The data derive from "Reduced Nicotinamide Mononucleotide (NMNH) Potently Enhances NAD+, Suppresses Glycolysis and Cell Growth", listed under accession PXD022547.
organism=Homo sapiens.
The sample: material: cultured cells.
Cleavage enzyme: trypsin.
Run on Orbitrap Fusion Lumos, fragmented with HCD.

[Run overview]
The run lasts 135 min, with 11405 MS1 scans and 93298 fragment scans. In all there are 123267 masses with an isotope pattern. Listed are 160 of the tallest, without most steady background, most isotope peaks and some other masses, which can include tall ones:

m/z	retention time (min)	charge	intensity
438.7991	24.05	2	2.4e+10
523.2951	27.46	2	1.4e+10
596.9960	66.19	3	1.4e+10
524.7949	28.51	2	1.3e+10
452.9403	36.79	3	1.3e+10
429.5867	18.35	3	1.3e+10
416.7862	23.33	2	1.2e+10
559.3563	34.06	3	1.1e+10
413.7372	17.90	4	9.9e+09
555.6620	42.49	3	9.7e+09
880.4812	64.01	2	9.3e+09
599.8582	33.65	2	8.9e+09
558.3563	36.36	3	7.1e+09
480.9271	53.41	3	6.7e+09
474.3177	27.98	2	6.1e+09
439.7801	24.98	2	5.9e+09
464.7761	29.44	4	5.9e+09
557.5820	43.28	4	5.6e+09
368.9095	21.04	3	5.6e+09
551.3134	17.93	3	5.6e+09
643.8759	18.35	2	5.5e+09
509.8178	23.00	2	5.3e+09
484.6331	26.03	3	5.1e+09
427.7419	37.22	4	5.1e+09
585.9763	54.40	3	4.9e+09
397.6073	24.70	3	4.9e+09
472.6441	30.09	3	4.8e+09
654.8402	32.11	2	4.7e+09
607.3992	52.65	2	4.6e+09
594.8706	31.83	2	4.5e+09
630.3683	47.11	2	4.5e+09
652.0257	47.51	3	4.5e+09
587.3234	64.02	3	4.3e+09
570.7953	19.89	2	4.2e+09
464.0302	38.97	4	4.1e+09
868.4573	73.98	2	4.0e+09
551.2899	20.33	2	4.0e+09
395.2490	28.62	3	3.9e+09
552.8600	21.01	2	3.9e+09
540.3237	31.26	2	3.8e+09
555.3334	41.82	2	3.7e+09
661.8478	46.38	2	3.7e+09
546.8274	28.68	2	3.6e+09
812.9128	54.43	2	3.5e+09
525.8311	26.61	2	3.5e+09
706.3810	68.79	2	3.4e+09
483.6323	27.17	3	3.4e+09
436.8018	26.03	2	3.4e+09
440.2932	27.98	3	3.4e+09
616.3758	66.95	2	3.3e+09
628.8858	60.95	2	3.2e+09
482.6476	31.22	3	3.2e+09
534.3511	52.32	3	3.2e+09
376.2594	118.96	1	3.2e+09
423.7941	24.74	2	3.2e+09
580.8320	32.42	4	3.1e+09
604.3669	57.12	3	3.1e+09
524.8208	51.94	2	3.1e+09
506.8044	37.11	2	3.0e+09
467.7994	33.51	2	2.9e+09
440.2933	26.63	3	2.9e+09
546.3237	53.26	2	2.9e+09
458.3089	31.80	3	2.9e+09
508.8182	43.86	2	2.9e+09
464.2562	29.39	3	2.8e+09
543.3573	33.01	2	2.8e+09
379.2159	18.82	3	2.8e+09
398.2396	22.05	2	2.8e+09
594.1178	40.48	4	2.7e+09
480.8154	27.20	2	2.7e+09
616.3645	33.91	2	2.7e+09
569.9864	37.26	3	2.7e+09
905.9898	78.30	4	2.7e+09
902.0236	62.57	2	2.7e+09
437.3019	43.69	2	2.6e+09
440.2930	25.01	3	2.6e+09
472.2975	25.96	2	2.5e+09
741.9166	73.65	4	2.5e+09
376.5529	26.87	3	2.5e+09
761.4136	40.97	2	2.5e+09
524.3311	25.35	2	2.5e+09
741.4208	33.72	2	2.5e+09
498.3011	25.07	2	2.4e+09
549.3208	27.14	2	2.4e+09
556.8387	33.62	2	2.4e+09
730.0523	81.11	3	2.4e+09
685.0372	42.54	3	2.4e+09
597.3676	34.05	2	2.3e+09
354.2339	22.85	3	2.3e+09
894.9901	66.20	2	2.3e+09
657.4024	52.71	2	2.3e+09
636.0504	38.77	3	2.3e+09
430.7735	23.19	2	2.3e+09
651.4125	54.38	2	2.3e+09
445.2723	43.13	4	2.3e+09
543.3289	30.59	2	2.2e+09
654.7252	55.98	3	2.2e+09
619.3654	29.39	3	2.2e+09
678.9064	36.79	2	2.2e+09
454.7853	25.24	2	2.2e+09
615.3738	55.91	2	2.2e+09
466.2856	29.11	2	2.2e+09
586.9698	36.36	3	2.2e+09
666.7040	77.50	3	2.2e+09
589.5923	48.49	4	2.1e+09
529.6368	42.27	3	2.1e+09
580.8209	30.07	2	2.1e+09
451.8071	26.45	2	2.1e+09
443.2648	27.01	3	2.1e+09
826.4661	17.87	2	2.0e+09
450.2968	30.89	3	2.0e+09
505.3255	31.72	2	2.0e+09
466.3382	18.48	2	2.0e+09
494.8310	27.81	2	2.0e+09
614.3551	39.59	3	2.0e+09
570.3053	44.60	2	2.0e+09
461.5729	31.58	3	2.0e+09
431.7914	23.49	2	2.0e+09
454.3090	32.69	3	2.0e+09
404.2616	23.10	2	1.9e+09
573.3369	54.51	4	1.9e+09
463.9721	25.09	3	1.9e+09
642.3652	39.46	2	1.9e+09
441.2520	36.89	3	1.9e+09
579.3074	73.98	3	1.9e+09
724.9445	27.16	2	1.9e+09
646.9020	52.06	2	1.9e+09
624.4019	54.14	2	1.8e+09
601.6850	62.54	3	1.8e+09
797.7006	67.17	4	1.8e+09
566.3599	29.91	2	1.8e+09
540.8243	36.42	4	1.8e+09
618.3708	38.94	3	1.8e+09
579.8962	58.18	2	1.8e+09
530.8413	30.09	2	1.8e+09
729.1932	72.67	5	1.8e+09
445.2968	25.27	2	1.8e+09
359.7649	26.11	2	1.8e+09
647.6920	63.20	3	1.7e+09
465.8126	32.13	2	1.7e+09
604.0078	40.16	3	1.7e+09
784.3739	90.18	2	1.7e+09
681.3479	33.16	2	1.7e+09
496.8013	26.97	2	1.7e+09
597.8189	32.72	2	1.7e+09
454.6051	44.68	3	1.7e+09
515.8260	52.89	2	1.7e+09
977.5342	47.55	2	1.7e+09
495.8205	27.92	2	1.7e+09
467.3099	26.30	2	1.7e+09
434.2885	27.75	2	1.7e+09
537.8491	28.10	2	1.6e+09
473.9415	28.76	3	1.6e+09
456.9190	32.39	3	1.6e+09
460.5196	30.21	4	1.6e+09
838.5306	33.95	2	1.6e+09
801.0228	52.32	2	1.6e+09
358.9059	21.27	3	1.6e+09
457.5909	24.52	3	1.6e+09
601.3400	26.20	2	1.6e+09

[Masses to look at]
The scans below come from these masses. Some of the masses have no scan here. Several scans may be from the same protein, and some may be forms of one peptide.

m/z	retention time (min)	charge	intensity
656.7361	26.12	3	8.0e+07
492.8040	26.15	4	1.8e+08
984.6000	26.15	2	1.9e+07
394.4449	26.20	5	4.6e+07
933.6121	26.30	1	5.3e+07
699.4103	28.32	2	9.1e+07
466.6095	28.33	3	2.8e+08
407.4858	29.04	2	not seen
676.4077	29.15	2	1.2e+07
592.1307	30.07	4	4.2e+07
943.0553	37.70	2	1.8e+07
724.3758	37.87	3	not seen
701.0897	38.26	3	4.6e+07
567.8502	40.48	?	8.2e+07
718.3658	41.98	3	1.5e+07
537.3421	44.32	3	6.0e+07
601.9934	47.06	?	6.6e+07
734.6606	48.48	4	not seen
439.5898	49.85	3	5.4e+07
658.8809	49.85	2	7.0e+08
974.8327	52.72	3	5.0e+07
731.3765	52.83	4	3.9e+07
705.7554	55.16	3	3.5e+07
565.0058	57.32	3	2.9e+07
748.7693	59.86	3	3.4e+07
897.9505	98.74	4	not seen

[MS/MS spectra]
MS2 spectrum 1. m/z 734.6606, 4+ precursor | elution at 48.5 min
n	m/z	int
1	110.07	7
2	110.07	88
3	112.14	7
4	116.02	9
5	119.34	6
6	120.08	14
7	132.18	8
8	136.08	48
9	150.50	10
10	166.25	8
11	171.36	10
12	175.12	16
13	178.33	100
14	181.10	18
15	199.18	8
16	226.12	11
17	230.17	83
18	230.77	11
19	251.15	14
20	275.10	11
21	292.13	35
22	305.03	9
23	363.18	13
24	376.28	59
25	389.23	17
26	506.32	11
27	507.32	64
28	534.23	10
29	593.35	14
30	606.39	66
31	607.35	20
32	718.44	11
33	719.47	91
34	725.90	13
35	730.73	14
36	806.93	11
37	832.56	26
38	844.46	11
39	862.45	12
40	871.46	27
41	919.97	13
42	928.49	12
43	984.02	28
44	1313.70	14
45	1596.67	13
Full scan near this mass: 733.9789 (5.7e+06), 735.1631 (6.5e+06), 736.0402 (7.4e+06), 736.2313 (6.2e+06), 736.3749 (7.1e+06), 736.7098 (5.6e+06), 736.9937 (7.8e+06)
Interpreted peaks:
mz,ion
376.28,y1
507.32,y2
606.39,y3
719.47,y4
832.56,y5
844.46,y18^3
292.13,b2
607.35,b8^2
806.93,b12^2
871.46,b13^2
919.97,b14^2
984.02,b15^2
275.10,b2-NH3
862.45,b13-H2O^2
251.15,internal IH
363.18,internal PQH
110.07,immonium H
136.08,immonium Y
230.17,cleaved tag
Proposed sequence: YQLSIHK(+229.16)NPNTSEPQHLLVMK(+229.16) 99%

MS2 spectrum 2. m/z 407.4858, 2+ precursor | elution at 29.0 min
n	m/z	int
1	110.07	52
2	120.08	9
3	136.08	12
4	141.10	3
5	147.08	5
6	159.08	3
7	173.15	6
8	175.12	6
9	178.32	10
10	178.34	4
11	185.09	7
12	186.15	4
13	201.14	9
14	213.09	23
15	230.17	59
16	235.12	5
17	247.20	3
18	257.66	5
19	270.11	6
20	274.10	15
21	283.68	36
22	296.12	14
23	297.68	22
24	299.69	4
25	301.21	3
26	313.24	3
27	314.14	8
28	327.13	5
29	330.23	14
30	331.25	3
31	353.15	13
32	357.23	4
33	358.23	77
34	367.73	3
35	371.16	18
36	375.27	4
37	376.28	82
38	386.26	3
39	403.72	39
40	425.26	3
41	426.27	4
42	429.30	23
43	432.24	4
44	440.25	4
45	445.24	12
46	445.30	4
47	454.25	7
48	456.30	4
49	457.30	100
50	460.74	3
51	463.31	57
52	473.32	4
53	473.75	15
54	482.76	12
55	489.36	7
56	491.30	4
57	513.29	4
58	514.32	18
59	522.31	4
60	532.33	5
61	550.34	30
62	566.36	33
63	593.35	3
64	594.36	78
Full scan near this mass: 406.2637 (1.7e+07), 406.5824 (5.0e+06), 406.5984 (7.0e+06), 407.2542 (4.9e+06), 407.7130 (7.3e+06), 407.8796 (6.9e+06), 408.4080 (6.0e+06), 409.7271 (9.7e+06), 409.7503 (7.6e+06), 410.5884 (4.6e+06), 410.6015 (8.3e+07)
Interpreted peaks: no assignments
Proposed sequence: no peptide assigned

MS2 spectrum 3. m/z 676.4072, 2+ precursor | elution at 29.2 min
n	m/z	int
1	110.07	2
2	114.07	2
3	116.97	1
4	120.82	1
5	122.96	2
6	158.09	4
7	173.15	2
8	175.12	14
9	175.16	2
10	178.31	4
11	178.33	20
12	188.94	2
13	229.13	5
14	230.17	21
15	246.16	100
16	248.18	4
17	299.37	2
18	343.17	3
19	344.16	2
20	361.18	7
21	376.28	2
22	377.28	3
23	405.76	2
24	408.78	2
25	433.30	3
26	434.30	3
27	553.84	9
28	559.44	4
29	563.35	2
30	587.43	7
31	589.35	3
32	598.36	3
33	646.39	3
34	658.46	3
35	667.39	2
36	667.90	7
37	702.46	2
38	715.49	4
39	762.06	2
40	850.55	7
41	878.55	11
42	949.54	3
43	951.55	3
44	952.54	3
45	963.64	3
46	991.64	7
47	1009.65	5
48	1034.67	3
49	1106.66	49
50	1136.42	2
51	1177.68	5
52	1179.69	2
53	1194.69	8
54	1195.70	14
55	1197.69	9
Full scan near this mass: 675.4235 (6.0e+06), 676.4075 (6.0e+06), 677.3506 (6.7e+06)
Interpreted peaks:
mz,ion
175.12,y1
246.16,y2
361.18,y3
587.43,b1
658.46,b2
715.49,b3
878.55,b4
991.64,b5
1106.66,b6
553.84,b6^2
1177.68,b7
589.35,b7^2
158.09,y1-NH3
229.13,y2-NH3
343.17,y3-H2O
344.16,y3-NH3
559.44,a1
850.55,a4
963.64,a5
667.39,precursor-H2O^2
667.90,precursor-NH3^2
230.17,cleaved tag
Proposed sequence: (+229.16)-K(+229.16)AGYLN(+0.98)AR 99%

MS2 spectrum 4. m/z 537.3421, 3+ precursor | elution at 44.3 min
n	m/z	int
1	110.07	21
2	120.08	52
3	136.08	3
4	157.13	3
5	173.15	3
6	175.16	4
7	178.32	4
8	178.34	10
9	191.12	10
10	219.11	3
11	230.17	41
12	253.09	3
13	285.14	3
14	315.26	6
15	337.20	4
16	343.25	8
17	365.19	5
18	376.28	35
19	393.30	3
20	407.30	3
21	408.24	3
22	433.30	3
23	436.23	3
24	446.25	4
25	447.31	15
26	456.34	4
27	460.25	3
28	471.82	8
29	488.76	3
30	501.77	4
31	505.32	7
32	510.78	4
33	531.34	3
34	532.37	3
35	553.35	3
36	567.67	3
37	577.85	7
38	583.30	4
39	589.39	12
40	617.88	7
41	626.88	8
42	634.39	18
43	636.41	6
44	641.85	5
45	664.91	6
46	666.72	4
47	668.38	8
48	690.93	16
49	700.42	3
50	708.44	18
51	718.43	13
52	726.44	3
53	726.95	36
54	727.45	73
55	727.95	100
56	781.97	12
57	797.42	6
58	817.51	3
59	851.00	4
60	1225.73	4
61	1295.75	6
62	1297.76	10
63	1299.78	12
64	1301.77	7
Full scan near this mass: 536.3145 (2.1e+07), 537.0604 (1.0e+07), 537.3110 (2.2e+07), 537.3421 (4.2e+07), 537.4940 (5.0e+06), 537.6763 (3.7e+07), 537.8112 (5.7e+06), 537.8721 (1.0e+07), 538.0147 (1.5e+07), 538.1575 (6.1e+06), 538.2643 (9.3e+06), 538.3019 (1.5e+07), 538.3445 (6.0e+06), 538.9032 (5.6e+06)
Interpreted peaks:
mz,ion
376.28,y1
505.32,y2
668.38,y3
797.42,y4
577.85,y5^2
634.39,y6^2
343.25,b1
456.34,b2
407.30,b3^2
471.82,b4^2
553.35,b5^2
617.88,b6^2
315.26,a1
531.34,precursor-H2O^3
136.08,immonium Y
230.17,cleaved tag
Proposed sequence: (+229.16)-LLK(+229.16)EYEK(+229.16) 99%

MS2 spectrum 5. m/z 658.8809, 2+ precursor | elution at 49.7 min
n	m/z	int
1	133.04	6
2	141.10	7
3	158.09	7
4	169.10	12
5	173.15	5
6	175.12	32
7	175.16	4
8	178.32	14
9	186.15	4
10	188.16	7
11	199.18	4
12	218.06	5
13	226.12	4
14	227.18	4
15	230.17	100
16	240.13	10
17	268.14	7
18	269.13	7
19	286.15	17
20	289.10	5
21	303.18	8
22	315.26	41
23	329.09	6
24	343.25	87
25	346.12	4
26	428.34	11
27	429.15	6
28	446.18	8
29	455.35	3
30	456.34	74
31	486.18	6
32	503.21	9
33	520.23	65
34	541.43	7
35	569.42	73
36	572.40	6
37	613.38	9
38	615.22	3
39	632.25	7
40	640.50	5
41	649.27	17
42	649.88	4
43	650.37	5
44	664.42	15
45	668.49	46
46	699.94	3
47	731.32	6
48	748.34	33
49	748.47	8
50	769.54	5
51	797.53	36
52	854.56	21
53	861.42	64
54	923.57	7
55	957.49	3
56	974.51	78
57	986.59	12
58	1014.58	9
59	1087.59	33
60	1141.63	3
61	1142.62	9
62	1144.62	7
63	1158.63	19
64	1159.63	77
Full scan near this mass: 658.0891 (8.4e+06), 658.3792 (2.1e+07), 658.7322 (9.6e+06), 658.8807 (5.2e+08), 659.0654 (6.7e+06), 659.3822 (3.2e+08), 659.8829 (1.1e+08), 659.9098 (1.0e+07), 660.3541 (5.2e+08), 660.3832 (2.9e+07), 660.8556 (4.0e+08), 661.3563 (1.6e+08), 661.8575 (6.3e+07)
Interpreted peaks:
mz,ion
175.12,y1
303.18,y2
520.23,y4
649.27,y5
748.34,y6
861.42,y7
974.51,y8
343.25,b1
456.34,b2
569.42,b3
668.49,b4
797.53,b5
854.56,b6
1014.58,b7
158.09,y1-NH3
286.15,y2-NH3
446.18,y3-NH3
503.21,y4-NH3
632.25,y5-NH3
731.32,y6-NH3
315.26,a1
428.34,a2
541.43,a3
640.50,a4
769.54,a5
986.59,a7
649.88,precursor-H2O^2
650.37,precursor-NH3^2
199.18,internal II-CO
218.06,internal GC(+57.02)
227.18,internal II
289.10,internal C(+57.02)Q
346.12,internal GC(+57.02)Q
133.04,immonium C(cam)
230.17,cleaved tag
Proposed sequence: (+229.16)-LIIVEGC(+57.02)QR 99%

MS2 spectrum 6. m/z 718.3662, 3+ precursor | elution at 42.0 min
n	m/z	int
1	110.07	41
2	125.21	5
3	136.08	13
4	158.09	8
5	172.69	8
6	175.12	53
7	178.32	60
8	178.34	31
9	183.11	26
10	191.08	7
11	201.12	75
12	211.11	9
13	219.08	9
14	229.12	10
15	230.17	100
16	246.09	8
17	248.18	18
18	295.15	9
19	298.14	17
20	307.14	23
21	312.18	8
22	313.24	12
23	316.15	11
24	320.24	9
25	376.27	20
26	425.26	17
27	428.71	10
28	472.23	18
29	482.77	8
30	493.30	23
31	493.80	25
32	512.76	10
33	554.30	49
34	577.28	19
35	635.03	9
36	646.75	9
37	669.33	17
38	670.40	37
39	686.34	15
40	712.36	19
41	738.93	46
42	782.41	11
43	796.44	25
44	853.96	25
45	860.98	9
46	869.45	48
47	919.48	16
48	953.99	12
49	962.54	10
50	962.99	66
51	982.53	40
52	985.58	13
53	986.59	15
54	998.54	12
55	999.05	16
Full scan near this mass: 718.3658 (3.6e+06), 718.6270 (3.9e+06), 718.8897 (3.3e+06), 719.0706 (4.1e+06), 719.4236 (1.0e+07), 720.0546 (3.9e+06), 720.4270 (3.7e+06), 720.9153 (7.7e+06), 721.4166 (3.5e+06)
Interpreted peaks:
mz,ion
175.12,y1
312.18,y2
425.26,y3
554.30,y4
669.33,y5
782.41,y6
869.45,y7
982.53,y8
670.40,y9^2
738.93,y10^2
796.44,y11^2
853.96,y12^2
919.48,y13^2
962.99,y14^2
229.12,b2
316.15,b3
686.34,b10^2
158.09,y1-NH3
295.15,y2-NH3
482.77,y8-H2O^2
953.99,y14-H2O^2
211.11,b2-H2O
298.14,b3-H2O
577.28,b8-H2O^2
201.12,a2
712.36,precursor-H2O^3
191.08,internal SM-CO
219.08,internal SM
110.07,immonium H
230.17,cleaved tag
Proposed sequence: EVSMDDHK(+229.16)LSLDELHR 99%

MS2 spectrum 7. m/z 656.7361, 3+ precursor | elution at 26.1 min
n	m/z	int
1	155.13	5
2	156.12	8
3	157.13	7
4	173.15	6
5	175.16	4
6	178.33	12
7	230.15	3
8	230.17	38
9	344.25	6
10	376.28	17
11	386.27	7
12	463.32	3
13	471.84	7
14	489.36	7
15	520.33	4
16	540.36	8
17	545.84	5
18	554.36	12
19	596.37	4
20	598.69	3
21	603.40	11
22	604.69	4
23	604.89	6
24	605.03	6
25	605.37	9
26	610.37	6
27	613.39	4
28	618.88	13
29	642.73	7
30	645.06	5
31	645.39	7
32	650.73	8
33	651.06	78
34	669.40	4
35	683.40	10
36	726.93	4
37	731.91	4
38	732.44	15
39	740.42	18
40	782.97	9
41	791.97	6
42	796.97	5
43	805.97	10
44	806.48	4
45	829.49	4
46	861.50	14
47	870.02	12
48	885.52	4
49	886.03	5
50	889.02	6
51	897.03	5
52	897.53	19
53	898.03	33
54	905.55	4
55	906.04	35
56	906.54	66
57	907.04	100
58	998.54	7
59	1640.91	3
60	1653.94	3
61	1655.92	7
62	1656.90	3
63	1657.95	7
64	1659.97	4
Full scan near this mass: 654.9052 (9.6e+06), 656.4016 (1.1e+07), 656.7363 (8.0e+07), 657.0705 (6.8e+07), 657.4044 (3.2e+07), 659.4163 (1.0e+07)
Interpreted peaks:
mz,ion
376.28,y1
489.36,y2
603.40,y3
732.44,y4
861.50,y5
998.54,y6
791.97,y9^2
386.27,b1
613.39,b3
554.36,b5^2
618.88,b6^2
683.40,b7^2
740.42,b8^2
796.97,b9^2
669.40,y7-H2O^2
782.97,y9-H2O^2
596.37,b3-NH3
545.84,b5-NH3^2
610.37,b6-NH3^2
731.91,b8-NH3^2
650.73,precursor-H2O^3
651.06,precursor-NH3^3
230.17,cleaved tag
Proposed sequence: (+229.16)-RLNK(+229.16)HEENLK(+229.16) 99%

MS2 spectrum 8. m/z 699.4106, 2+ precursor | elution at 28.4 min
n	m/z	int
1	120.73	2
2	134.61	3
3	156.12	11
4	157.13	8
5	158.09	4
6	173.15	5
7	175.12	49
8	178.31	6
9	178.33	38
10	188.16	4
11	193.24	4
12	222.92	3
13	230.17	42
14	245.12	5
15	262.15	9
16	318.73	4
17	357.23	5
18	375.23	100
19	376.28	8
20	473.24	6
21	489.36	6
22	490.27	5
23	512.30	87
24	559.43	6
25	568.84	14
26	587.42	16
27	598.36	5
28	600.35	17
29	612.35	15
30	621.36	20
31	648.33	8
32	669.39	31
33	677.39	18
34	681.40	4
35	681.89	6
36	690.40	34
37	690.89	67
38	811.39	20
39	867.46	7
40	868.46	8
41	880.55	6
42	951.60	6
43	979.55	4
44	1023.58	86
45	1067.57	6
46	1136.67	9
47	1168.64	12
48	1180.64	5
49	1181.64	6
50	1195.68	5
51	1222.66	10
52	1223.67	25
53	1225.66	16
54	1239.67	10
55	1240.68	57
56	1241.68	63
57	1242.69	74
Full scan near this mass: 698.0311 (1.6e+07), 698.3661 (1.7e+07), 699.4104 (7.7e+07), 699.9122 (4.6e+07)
Interpreted peaks:
mz,ion
175.12,y1
262.15,y2
375.23,y3
648.33,y6
811.39,y7
587.42,b1
1023.58,b5
512.30,b5^2
1136.67,b6
568.84,b6^2
612.35,b7^2
158.09,y1-NH3
245.12,y2-NH3
357.23,y3-H2O
473.24,y4-NH3
559.43,a1
690.40,precursor-H2O^2
690.89,precursor-NH3^2
230.17,cleaved tag
Proposed sequence: (+229.16)-K(+229.16)YGTDLSR 99%

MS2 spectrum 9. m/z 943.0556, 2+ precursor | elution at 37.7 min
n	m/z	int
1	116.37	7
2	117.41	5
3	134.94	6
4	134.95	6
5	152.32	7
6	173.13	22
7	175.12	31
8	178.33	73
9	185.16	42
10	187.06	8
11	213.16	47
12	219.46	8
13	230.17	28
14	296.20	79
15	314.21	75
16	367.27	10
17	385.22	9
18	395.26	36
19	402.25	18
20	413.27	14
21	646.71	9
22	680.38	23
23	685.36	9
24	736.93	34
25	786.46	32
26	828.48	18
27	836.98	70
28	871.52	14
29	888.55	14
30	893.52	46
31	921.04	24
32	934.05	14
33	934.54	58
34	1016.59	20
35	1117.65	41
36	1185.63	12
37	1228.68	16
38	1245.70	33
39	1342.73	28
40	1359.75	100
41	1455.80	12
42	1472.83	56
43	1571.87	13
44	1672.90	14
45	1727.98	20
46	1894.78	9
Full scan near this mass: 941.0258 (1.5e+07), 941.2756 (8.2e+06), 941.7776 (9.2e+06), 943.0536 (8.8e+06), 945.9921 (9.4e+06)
Interpreted peaks:
mz,ion
175.12,y1
402.25,y3
888.55,y5
1016.59,y6
1117.65,y7
1245.70,y8
1359.75,y9
680.38,y9^2
1472.83,y10
736.93,y10^2
786.46,y11^2
836.98,y12^2
893.52,y13^2
213.16,b2
314.21,b3
413.27,b4
385.22,y3-NH3
871.52,y5-NH3
1228.68,y8-NH3
1342.73,y9-NH3
1455.80,y10-NH3
828.48,y12-NH3^2
296.20,b3-H2O
395.26,b4-H2O
185.16,a2
934.05,precursor-H2O^2
934.54,precursor-NH3^2
230.17,cleaved tag
Proposed sequence: VLTVINQTQK(+229.16)ENLR 99%

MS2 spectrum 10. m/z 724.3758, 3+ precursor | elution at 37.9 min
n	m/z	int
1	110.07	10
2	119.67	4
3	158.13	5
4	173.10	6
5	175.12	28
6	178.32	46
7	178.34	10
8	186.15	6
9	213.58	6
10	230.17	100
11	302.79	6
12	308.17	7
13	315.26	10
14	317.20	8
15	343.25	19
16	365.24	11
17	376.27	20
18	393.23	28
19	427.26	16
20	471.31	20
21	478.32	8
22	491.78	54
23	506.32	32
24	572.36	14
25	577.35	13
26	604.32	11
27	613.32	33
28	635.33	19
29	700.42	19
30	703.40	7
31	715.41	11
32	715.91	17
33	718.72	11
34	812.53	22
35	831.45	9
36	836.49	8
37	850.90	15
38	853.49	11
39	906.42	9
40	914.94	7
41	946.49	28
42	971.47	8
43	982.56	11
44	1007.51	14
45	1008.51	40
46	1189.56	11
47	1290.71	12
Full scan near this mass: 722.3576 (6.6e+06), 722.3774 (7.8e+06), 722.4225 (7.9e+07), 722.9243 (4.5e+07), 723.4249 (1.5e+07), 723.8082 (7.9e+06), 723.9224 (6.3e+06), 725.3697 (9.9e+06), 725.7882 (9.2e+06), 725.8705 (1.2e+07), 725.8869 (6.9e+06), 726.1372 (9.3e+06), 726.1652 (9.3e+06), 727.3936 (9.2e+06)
Interpreted peaks:
mz,ion
175.12,y1
427.26,y5^2
982.56,y6
491.78,y6^2
613.32,y8^2
850.90,y12^2
914.94,y13^2
343.25,b1
471.31,b2
572.36,b3
700.42,b4
831.45,b5
946.49,b6
1189.56,b8
836.49,y5-NH3
604.32,y8-H2O^2
906.42,y13-NH3^2
315.26,a1
230.17,cleaved tag
Proposed sequence: (+229.16)-LQTQMDQDEGTK(+229.16)YR 99%

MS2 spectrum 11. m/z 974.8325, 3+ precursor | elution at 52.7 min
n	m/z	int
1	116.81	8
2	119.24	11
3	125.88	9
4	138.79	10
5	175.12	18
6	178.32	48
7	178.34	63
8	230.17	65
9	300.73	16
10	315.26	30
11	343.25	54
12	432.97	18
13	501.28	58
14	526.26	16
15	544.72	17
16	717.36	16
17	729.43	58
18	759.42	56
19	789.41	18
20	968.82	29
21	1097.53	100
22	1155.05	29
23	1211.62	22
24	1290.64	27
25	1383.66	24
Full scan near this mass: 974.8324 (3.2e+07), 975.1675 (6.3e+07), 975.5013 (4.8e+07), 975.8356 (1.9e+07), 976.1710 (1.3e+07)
Interpreted peaks:
mz,ion
175.12,y1
501.28,y4
717.36,y6
1097.53,y18^2
1155.05,y19^2
1290.64,y22^2
343.25,b1
729.43,b5
759.42,b10^2
1211.62,b19^2
315.26,a1
968.82,precursor-H2O^3
230.17,cleaved tag
Proposed sequence: (+229.16)-IISAN(+0.98)GC(+57.02)K(+229.16)VDNSSLTGESEPQTR 90%

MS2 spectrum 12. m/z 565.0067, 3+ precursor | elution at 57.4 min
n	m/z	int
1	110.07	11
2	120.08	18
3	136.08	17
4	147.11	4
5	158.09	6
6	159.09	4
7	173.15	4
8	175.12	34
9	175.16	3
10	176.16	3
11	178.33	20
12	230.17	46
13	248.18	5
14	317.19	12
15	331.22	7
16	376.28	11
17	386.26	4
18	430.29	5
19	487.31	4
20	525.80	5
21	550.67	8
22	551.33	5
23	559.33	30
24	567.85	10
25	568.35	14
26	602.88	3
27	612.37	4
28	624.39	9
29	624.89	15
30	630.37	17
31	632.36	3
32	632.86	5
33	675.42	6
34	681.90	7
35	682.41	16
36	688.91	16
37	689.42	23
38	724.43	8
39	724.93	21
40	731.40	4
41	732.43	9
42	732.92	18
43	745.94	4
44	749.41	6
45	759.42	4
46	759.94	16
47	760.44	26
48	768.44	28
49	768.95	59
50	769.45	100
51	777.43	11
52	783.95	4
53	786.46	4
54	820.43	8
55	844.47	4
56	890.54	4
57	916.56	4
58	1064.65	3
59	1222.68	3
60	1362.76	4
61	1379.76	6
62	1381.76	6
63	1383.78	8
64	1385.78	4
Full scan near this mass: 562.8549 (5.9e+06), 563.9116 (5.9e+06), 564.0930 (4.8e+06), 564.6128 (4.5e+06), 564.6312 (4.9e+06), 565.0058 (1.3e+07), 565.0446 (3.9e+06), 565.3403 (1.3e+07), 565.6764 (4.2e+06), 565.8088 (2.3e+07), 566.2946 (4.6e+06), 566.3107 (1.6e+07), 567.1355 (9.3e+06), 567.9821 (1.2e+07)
Interpreted peaks:
mz,ion
175.12,y1
317.19,y3
916.56,y6
567.85,y8^2
632.36,y9^2
681.90,y10^2
331.22,b1
430.29,b2
559.33,b3
630.37,b4
777.43,b5
624.39,b7^2
688.91,b8^2
724.43,b9^2
759.94,b10^2
158.09,y1-NH3
786.46,y5-NH3
759.42,b5-H2O
120.08,immonium F
230.17,cleaved tag
568.35,y8^2 M+1
689.42,b8^2 M+1
760.44,b10^2 M+1
Proposed sequence: (+229.16)-TVEAFLK(+229.16)EAAR 99%

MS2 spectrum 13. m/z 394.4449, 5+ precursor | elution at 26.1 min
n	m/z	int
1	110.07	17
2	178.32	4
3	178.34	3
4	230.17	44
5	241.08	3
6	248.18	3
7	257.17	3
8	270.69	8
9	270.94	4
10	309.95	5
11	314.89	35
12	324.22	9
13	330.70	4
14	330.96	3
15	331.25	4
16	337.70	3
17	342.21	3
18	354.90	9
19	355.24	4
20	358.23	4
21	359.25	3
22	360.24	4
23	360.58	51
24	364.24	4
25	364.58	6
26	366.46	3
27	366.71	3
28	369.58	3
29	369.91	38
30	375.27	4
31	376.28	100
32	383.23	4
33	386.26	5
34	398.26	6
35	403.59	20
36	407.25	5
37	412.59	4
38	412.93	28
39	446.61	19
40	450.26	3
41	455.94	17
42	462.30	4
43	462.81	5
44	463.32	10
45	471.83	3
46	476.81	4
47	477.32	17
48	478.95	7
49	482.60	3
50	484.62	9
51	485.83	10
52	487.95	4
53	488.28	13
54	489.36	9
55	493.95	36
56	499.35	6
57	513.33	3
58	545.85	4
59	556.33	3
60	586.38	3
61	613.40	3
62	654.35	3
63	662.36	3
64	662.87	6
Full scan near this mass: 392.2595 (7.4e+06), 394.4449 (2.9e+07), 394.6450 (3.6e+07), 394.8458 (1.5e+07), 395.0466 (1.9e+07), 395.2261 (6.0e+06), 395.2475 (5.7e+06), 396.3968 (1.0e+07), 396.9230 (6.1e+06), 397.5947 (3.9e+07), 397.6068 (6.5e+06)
The same neutral mass as scan 7, in a different charge state and at about the same time. The peaks in common include scan 7's b3, y1 and y2.
Interpreted peaks:
mz,ion
376.28,y1
489.36,y2
613.40,b3
485.83,b4^2
324.22,b4^3
369.91,b5^3
412.93,b6^3
455.94,b7^3
493.95,b8^3
359.25,y1-NH3
586.38,y3-NH3
477.32,b4-NH3^2
545.85,b5-NH3^2
110.07,immonium H
230.17,cleaved tag
Proposed sequence: (+229.16)-RLNK(+229.16)HEENLK(+229.16) 99%

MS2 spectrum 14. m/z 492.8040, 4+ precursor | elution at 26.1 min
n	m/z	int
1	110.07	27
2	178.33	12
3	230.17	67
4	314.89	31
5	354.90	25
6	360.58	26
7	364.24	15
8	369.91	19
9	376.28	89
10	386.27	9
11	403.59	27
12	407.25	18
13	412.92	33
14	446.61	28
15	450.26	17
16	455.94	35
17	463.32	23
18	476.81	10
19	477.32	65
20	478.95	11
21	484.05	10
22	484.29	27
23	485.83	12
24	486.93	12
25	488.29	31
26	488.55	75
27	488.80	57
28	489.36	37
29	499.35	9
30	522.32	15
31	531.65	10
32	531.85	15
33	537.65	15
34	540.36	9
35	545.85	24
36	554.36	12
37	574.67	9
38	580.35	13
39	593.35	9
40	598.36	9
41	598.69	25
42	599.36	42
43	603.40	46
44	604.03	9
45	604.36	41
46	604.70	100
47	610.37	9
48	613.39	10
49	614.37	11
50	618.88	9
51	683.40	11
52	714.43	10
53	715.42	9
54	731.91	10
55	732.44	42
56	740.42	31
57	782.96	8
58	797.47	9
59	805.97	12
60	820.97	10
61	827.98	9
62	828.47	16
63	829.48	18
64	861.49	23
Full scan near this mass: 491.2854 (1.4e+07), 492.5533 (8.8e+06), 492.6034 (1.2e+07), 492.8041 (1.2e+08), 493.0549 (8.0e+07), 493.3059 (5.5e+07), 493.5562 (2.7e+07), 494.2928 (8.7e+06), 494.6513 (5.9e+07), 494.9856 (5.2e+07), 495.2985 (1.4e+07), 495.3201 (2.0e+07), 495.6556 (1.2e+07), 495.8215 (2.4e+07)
The same neutral mass as scan 7, at another charge and at about the same time. The peaks in common include scan 7's b6^2, b7^2, b8^2, y1, y2, y3, y4 and y5.
Interpreted peaks:
mz,ion
376.28,y1
489.36,y2
603.40,y3
732.44,y4
861.49,y5
386.27,b1
499.35,b2
613.39,b3
485.83,b4^2
554.36,b5^2
369.91,b5^3
618.88,b6^2
412.92,b6^3
683.40,b7^2
455.94,b7^3
740.42,b8^2
531.65,b9^3
714.43,y4-H2O
715.42,y4-NH3
782.96,y9-H2O^2
477.32,b4-NH3^2
545.85,b5-NH3^2
610.37,b6-NH3^2
731.91,b8-NH3^2
488.55,precursor-NH3^4
110.07,immonium H
230.17,cleaved tag
488.80,precursor-NH3^4 M+1
Proposed sequence: (+229.16)-RLNK(+229.16)HEENLK(+229.16) 99%

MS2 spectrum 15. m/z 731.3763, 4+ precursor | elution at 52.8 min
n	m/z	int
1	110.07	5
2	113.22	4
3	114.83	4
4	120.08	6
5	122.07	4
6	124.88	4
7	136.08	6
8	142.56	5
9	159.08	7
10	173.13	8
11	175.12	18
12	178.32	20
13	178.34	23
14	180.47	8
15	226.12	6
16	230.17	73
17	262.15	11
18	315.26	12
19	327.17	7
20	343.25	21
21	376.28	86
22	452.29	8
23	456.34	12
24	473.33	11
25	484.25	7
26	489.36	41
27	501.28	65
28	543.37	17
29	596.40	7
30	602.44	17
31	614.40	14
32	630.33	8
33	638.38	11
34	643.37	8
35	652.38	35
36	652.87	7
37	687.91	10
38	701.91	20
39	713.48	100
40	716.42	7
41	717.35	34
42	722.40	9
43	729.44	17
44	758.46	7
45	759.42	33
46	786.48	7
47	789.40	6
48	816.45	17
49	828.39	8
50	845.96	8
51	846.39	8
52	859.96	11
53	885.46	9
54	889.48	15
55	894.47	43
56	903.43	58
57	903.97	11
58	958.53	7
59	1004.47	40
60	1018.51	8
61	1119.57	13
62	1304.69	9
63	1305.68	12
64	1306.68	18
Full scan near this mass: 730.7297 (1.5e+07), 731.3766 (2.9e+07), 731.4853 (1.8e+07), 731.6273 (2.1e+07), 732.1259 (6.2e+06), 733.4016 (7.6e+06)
The same neutral mass as scan 11, at another charge and at about the same time. Shared peaks include scan 11's b1, b5, b10^2, y1, y4 and y6.
Interpreted peaks:
mz,ion
175.12,y1
501.28,y4
630.33,y5
717.35,y6
846.39,y7
1004.47,y9
343.25,b1
456.34,b2
543.37,b3
614.40,b4
729.44,b5
652.38,b8^2
701.91,b9^2
759.42,b10^2
816.45,b11^2
859.96,b12^2
484.25,y4-NH3
828.39,y7-H2O
596.40,b4-H2O
643.37,b8-H2O^2
894.47,b13-H2O^2
315.26,a1
159.08,internal SA
226.12,internal PQ
327.17,internal PQT
230.17,cleaved tag
Proposed sequence: (+229.16)-IISAN(+0.98)GC(+57.02)K(+229.16)VDNSSLTGESEPQTR 99%

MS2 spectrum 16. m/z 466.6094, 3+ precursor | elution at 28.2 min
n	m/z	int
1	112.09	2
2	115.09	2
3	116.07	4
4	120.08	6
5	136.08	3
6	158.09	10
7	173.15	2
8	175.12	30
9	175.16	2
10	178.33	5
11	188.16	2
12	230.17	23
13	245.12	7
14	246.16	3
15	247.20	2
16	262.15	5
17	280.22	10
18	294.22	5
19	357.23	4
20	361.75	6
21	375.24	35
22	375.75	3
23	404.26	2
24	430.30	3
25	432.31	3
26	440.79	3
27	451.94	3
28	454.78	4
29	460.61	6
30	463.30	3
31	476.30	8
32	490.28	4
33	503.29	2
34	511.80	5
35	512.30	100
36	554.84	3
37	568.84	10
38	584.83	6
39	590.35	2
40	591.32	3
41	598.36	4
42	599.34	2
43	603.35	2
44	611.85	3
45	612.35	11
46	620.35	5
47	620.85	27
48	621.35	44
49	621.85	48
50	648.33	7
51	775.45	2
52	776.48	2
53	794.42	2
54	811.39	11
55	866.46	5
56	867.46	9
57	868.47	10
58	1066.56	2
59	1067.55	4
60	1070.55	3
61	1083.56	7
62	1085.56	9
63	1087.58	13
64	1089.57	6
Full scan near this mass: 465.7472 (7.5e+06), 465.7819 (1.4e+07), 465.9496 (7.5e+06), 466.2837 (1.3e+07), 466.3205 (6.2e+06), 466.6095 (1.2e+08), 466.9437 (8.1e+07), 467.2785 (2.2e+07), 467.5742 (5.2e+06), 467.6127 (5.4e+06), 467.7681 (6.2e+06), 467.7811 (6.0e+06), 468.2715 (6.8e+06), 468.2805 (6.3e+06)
The same neutral mass as scan 8, at another charge and at about the same time. Recurring here: scan 8's b5^2, b6^2, y1, y2, y3, y6 and y7.
Interpreted peaks:
mz,ion
175.12,y1
262.15,y2
375.24,y3
591.32,y5
648.33,y6
811.39,y7
294.22,b1^2
375.75,b2^2
404.26,b3^2
454.78,b4^2
512.30,b5^2
568.84,b6^2
158.09,y1-NH3
245.12,y2-NH3
357.23,y3-H2O
503.29,b5-H2O^2
603.35,b7-H2O^2
460.61,precursor-H2O^3
112.09,immonium R-NH3
136.08,immonium Y
230.17,cleaved tag
Proposed sequence: (+229.16)-K(+229.16)YGTDLSR 99%

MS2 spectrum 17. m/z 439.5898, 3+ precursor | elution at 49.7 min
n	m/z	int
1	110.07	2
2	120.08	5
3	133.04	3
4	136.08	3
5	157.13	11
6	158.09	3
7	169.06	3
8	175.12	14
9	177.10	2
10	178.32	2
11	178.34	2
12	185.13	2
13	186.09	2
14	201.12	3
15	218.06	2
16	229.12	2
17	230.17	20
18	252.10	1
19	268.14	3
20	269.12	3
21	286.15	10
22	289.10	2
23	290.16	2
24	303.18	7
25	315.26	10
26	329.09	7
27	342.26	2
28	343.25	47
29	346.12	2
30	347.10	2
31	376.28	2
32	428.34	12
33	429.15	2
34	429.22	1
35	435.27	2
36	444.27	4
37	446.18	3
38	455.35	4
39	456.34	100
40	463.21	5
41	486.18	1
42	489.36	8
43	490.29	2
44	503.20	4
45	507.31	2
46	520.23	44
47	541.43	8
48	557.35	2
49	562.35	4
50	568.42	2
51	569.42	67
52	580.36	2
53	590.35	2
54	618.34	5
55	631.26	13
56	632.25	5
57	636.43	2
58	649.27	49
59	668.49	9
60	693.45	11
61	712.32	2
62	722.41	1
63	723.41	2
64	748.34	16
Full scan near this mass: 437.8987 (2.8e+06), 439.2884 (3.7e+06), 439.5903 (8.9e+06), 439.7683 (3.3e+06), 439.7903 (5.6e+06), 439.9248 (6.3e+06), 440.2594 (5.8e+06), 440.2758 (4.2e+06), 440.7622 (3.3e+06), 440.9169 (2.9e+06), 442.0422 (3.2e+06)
The same neutral mass as scan 5, at another charge and at about the same time. Recurring here: scan 5's b2, b3, b4, y1, y2, y4, y5 and y6.
Interpreted peaks:
mz,ion
175.12,y1
303.18,y2
463.21,y3
520.23,y4
649.27,y5
748.34,y6
343.25,b1
456.34,b2
569.42,b3
668.49,b4
158.09,y1-NH3
286.15,y2-NH3
446.18,y3-NH3
503.20,y4-NH3
631.26,y5-H2O
315.26,a1
428.34,a2
541.43,a3
201.12,internal VE-CO
218.06,internal GC(+57.02)
229.12,internal VE
289.10,internal C(+57.02)Q
329.09,internal EGC(+57.02)-H2O
346.12,internal GC(+57.02)Q
347.10,internal EGC(+57.02)
133.04,immonium C(cam)
230.17,cleaved tag
Proposed sequence: (+229.16)-LIIVEGC(+57.02)QR 99%

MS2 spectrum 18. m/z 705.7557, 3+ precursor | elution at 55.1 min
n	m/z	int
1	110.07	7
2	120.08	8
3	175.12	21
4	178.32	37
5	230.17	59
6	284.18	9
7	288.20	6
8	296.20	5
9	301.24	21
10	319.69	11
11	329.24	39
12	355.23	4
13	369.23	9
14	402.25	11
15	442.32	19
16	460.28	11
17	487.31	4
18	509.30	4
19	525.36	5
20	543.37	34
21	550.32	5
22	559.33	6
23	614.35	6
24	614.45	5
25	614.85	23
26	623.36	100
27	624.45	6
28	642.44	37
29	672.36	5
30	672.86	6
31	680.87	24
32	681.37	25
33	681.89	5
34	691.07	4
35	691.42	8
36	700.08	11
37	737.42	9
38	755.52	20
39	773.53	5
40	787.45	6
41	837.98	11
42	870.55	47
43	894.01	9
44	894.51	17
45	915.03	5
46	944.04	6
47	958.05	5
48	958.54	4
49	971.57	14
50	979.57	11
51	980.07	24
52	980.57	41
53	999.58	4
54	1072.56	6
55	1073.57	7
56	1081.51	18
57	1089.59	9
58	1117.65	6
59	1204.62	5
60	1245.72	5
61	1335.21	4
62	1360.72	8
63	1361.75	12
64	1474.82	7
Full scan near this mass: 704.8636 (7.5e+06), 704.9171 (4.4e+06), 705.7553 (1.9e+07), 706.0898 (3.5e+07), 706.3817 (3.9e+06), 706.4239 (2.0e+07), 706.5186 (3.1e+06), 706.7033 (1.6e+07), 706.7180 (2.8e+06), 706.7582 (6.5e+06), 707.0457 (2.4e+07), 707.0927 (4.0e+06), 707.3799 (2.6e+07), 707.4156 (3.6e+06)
Against scan 9, this peptide measures about 230.15 Da heavier. The peaks in common include scan 9's y1, y3, y7 and y8.
Interpreted peaks:
mz,ion
175.12,y1
288.20,y2
402.25,y3
1117.65,y7
559.33,y7^2
1245.72,y8
623.36,y8^2
680.87,y9^2
737.42,y10^2
894.01,y13^2
329.24,b1
442.32,b2
543.37,b3
642.44,b4
755.52,b5
870.55,b6
999.58,y6-NH3
550.32,y7-H2O^2
614.35,y8-H2O^2
614.85,y8-NH3^2
672.36,y9-NH3^2
525.36,b3-H2O
301.24,a1
700.08,precursor-NH3^3
487.31,internal K(+229.16)E
230.17,cleaved tag
672.86,y9-NH3^2 M+1
681.37,y9^2 M+1
894.51,y13^2 M+1
Proposed sequence: (+229.16)-VLTVIN(+0.98)QTQK(+229.16)ENLR 99%

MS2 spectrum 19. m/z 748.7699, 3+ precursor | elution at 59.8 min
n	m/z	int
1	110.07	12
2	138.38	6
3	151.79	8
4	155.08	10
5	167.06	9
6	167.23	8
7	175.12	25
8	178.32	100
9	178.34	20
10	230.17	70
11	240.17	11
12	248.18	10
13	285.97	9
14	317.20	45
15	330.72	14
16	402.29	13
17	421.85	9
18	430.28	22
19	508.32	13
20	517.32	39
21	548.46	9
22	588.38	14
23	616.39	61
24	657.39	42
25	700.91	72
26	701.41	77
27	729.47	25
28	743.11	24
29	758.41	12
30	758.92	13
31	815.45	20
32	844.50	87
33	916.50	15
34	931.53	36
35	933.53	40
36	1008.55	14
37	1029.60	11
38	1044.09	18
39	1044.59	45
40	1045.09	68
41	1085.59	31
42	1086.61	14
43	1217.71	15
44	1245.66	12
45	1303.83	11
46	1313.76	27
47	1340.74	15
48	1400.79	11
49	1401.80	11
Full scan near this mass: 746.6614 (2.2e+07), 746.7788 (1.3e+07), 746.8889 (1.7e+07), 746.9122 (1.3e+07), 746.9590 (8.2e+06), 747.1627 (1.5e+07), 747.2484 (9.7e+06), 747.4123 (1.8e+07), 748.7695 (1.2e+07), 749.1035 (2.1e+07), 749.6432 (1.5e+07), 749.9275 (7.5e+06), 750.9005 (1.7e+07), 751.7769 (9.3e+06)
Interpreted peaks:
mz,ion
175.12,y1
330.72,y3^2
933.53,y6
1313.76,y10
657.39,y10^2
1400.79,y11
700.91,y11^2
758.41,y12^2
317.20,b1
430.28,b2
517.32,b3
616.39,b4
729.47,b5
844.50,b6
931.53,b7
1085.59,b9
916.50,y6-NH3
1029.60,y7-NH3
402.29,a2
743.11,precursor-NH3^3
155.08,internal PG
230.17,cleaved tag
701.41,y11^2 M+1
758.92,y12^2 M+1
Proposed sequence: (+229.16)-SISVIDSPGILSGEK(+229.16)QR 99%

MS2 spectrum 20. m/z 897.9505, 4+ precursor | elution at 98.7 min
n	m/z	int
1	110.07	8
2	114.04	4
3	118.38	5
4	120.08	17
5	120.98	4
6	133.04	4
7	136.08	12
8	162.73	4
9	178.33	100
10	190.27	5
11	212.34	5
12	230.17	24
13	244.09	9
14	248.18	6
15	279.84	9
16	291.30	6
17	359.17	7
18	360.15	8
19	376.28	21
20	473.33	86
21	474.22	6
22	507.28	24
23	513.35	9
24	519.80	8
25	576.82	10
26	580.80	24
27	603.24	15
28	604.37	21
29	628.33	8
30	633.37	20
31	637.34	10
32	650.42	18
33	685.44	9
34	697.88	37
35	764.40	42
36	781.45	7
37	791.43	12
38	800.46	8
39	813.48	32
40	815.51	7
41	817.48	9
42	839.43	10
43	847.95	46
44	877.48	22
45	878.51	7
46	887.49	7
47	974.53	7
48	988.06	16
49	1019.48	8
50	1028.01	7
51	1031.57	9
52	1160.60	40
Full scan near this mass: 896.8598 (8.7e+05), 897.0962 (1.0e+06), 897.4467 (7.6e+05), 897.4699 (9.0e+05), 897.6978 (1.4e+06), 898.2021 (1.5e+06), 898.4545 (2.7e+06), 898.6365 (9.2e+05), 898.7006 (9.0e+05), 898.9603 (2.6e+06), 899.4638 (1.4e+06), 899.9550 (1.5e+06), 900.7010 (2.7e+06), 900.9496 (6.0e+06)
Interpreted peaks:
mz,ion
376.28,y1
473.33,y2
604.37,y3
764.40,y4
877.48,y5
513.35,b3
650.42,b4
813.48,b5
519.80,b7^2
576.82,b8^2
633.37,b9^2
697.88,b10^2
847.95,b12^2
839.43,b12-NH3^2
244.09,internal DQ
359.17,internal NML
360.15,internal PFD
603.24,internal PFDQD
110.07,immonium H
120.08,immonium F
133.04,immonium C(cam)
136.08,immonium Y
230.17,cleaved tag
Proposed sequence: (+229.16)-VLAHYPQNIEWNPFDQDAVNMLC(+57.02)MPK(+229.16) 99%

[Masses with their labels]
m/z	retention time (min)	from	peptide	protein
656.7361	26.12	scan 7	(+229.16)-RLNK(+229.16)HEENLK(+229.16)	RPL35
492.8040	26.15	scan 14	(+229.16)-RLNK(+229.16)HEENLK(+229.16)	RPL35
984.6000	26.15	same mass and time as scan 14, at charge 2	(+229.16)-RLNK(+229.16)HEENLK(+229.16)	RPL35
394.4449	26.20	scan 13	(+229.16)-RLNK(+229.16)HEENLK(+229.16)	RPL35
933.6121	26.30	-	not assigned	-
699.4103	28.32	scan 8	(+229.16)-K(+229.16)YGTDLSR	ATP1A1
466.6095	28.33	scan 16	(+229.16)-K(+229.16)YGTDLSR	ATP1A1
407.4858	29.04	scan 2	not assigned	-
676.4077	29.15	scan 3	(+229.16)-K(+229.16)AGYLN(+0.98)AR	APPL1
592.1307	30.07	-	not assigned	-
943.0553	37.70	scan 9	VLTVINQTQK(+229.16)ENLR	RPL35
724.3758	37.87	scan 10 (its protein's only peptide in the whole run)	(+229.16)-LQTQMDQDEGTK(+229.16)YR	COG3 (rests on one peptide)
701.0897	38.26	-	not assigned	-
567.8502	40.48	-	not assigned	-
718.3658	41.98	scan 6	EVSMDDHK(+229.16)LSLDELHR	ATP1A1
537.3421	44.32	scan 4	(+229.16)-LLK(+229.16)EYEK(+229.16)	APPL1
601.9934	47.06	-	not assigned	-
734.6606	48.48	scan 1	YQLSIHK(+229.16)NPNTSEPQHLLVMK(+229.16)	ATP1A1
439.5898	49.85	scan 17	(+229.16)-LIIVEGC(+57.02)QR	ATP1A1 (or a close relative)
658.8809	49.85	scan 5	(+229.16)-LIIVEGC(+57.02)QR	ATP1A1 (or a close relative)
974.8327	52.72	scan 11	(+229.16)-IISAN(+0.98)GC(+57.02)K(+229.16)VDNSSLTGESEPQTR	ATP1A1
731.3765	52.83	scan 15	(+229.16)-IISAN(+0.98)GC(+57.02)K(+229.16)VDNSSLTGESEPQTR	ATP1A1
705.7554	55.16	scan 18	(+229.16)-VLTVIN(+0.98)QTQK(+229.16)ENLR	RPL35
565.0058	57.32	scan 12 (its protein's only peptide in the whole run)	(+229.16)-TVEAFLK(+229.16)EAAR	EIF2B2 (rests on one peptide)
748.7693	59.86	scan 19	(+229.16)-SISVIDSPGILSGEK(+229.16)QR	EHD4
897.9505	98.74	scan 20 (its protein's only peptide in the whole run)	(+229.16)-VLAHYPQNIEWNPFDQDAVNMLC(+57.02)MPK(+229.16)	DENND5B (rests on one peptide)

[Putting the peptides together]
- Scans 1, 5, 6, 8, 11, 15, 16 and 17: 5 peptides of Sodium/potassium-transporting ATPase subunit alpha-1 (ATP1A1, P05023). These scans cover residues 38-61, 205-227, 488-508 and 699-707 of its 1023 residues. 1 of the peptides could also come from a close relative.
- Scans 3 and 4: 2 peptides of DCC-interacting protein 13-alpha (APPL1, Q9UKG1). These scans cover residues 64-70 and 280-287 of its 709 residues.
- Scans 7, 9, 13, 14 and 18: 2 peptides of Large ribosomal subunit protein uL29 (RPL35, P42766). These scans cover residues 57-70 and 94-103 of its 123 residues.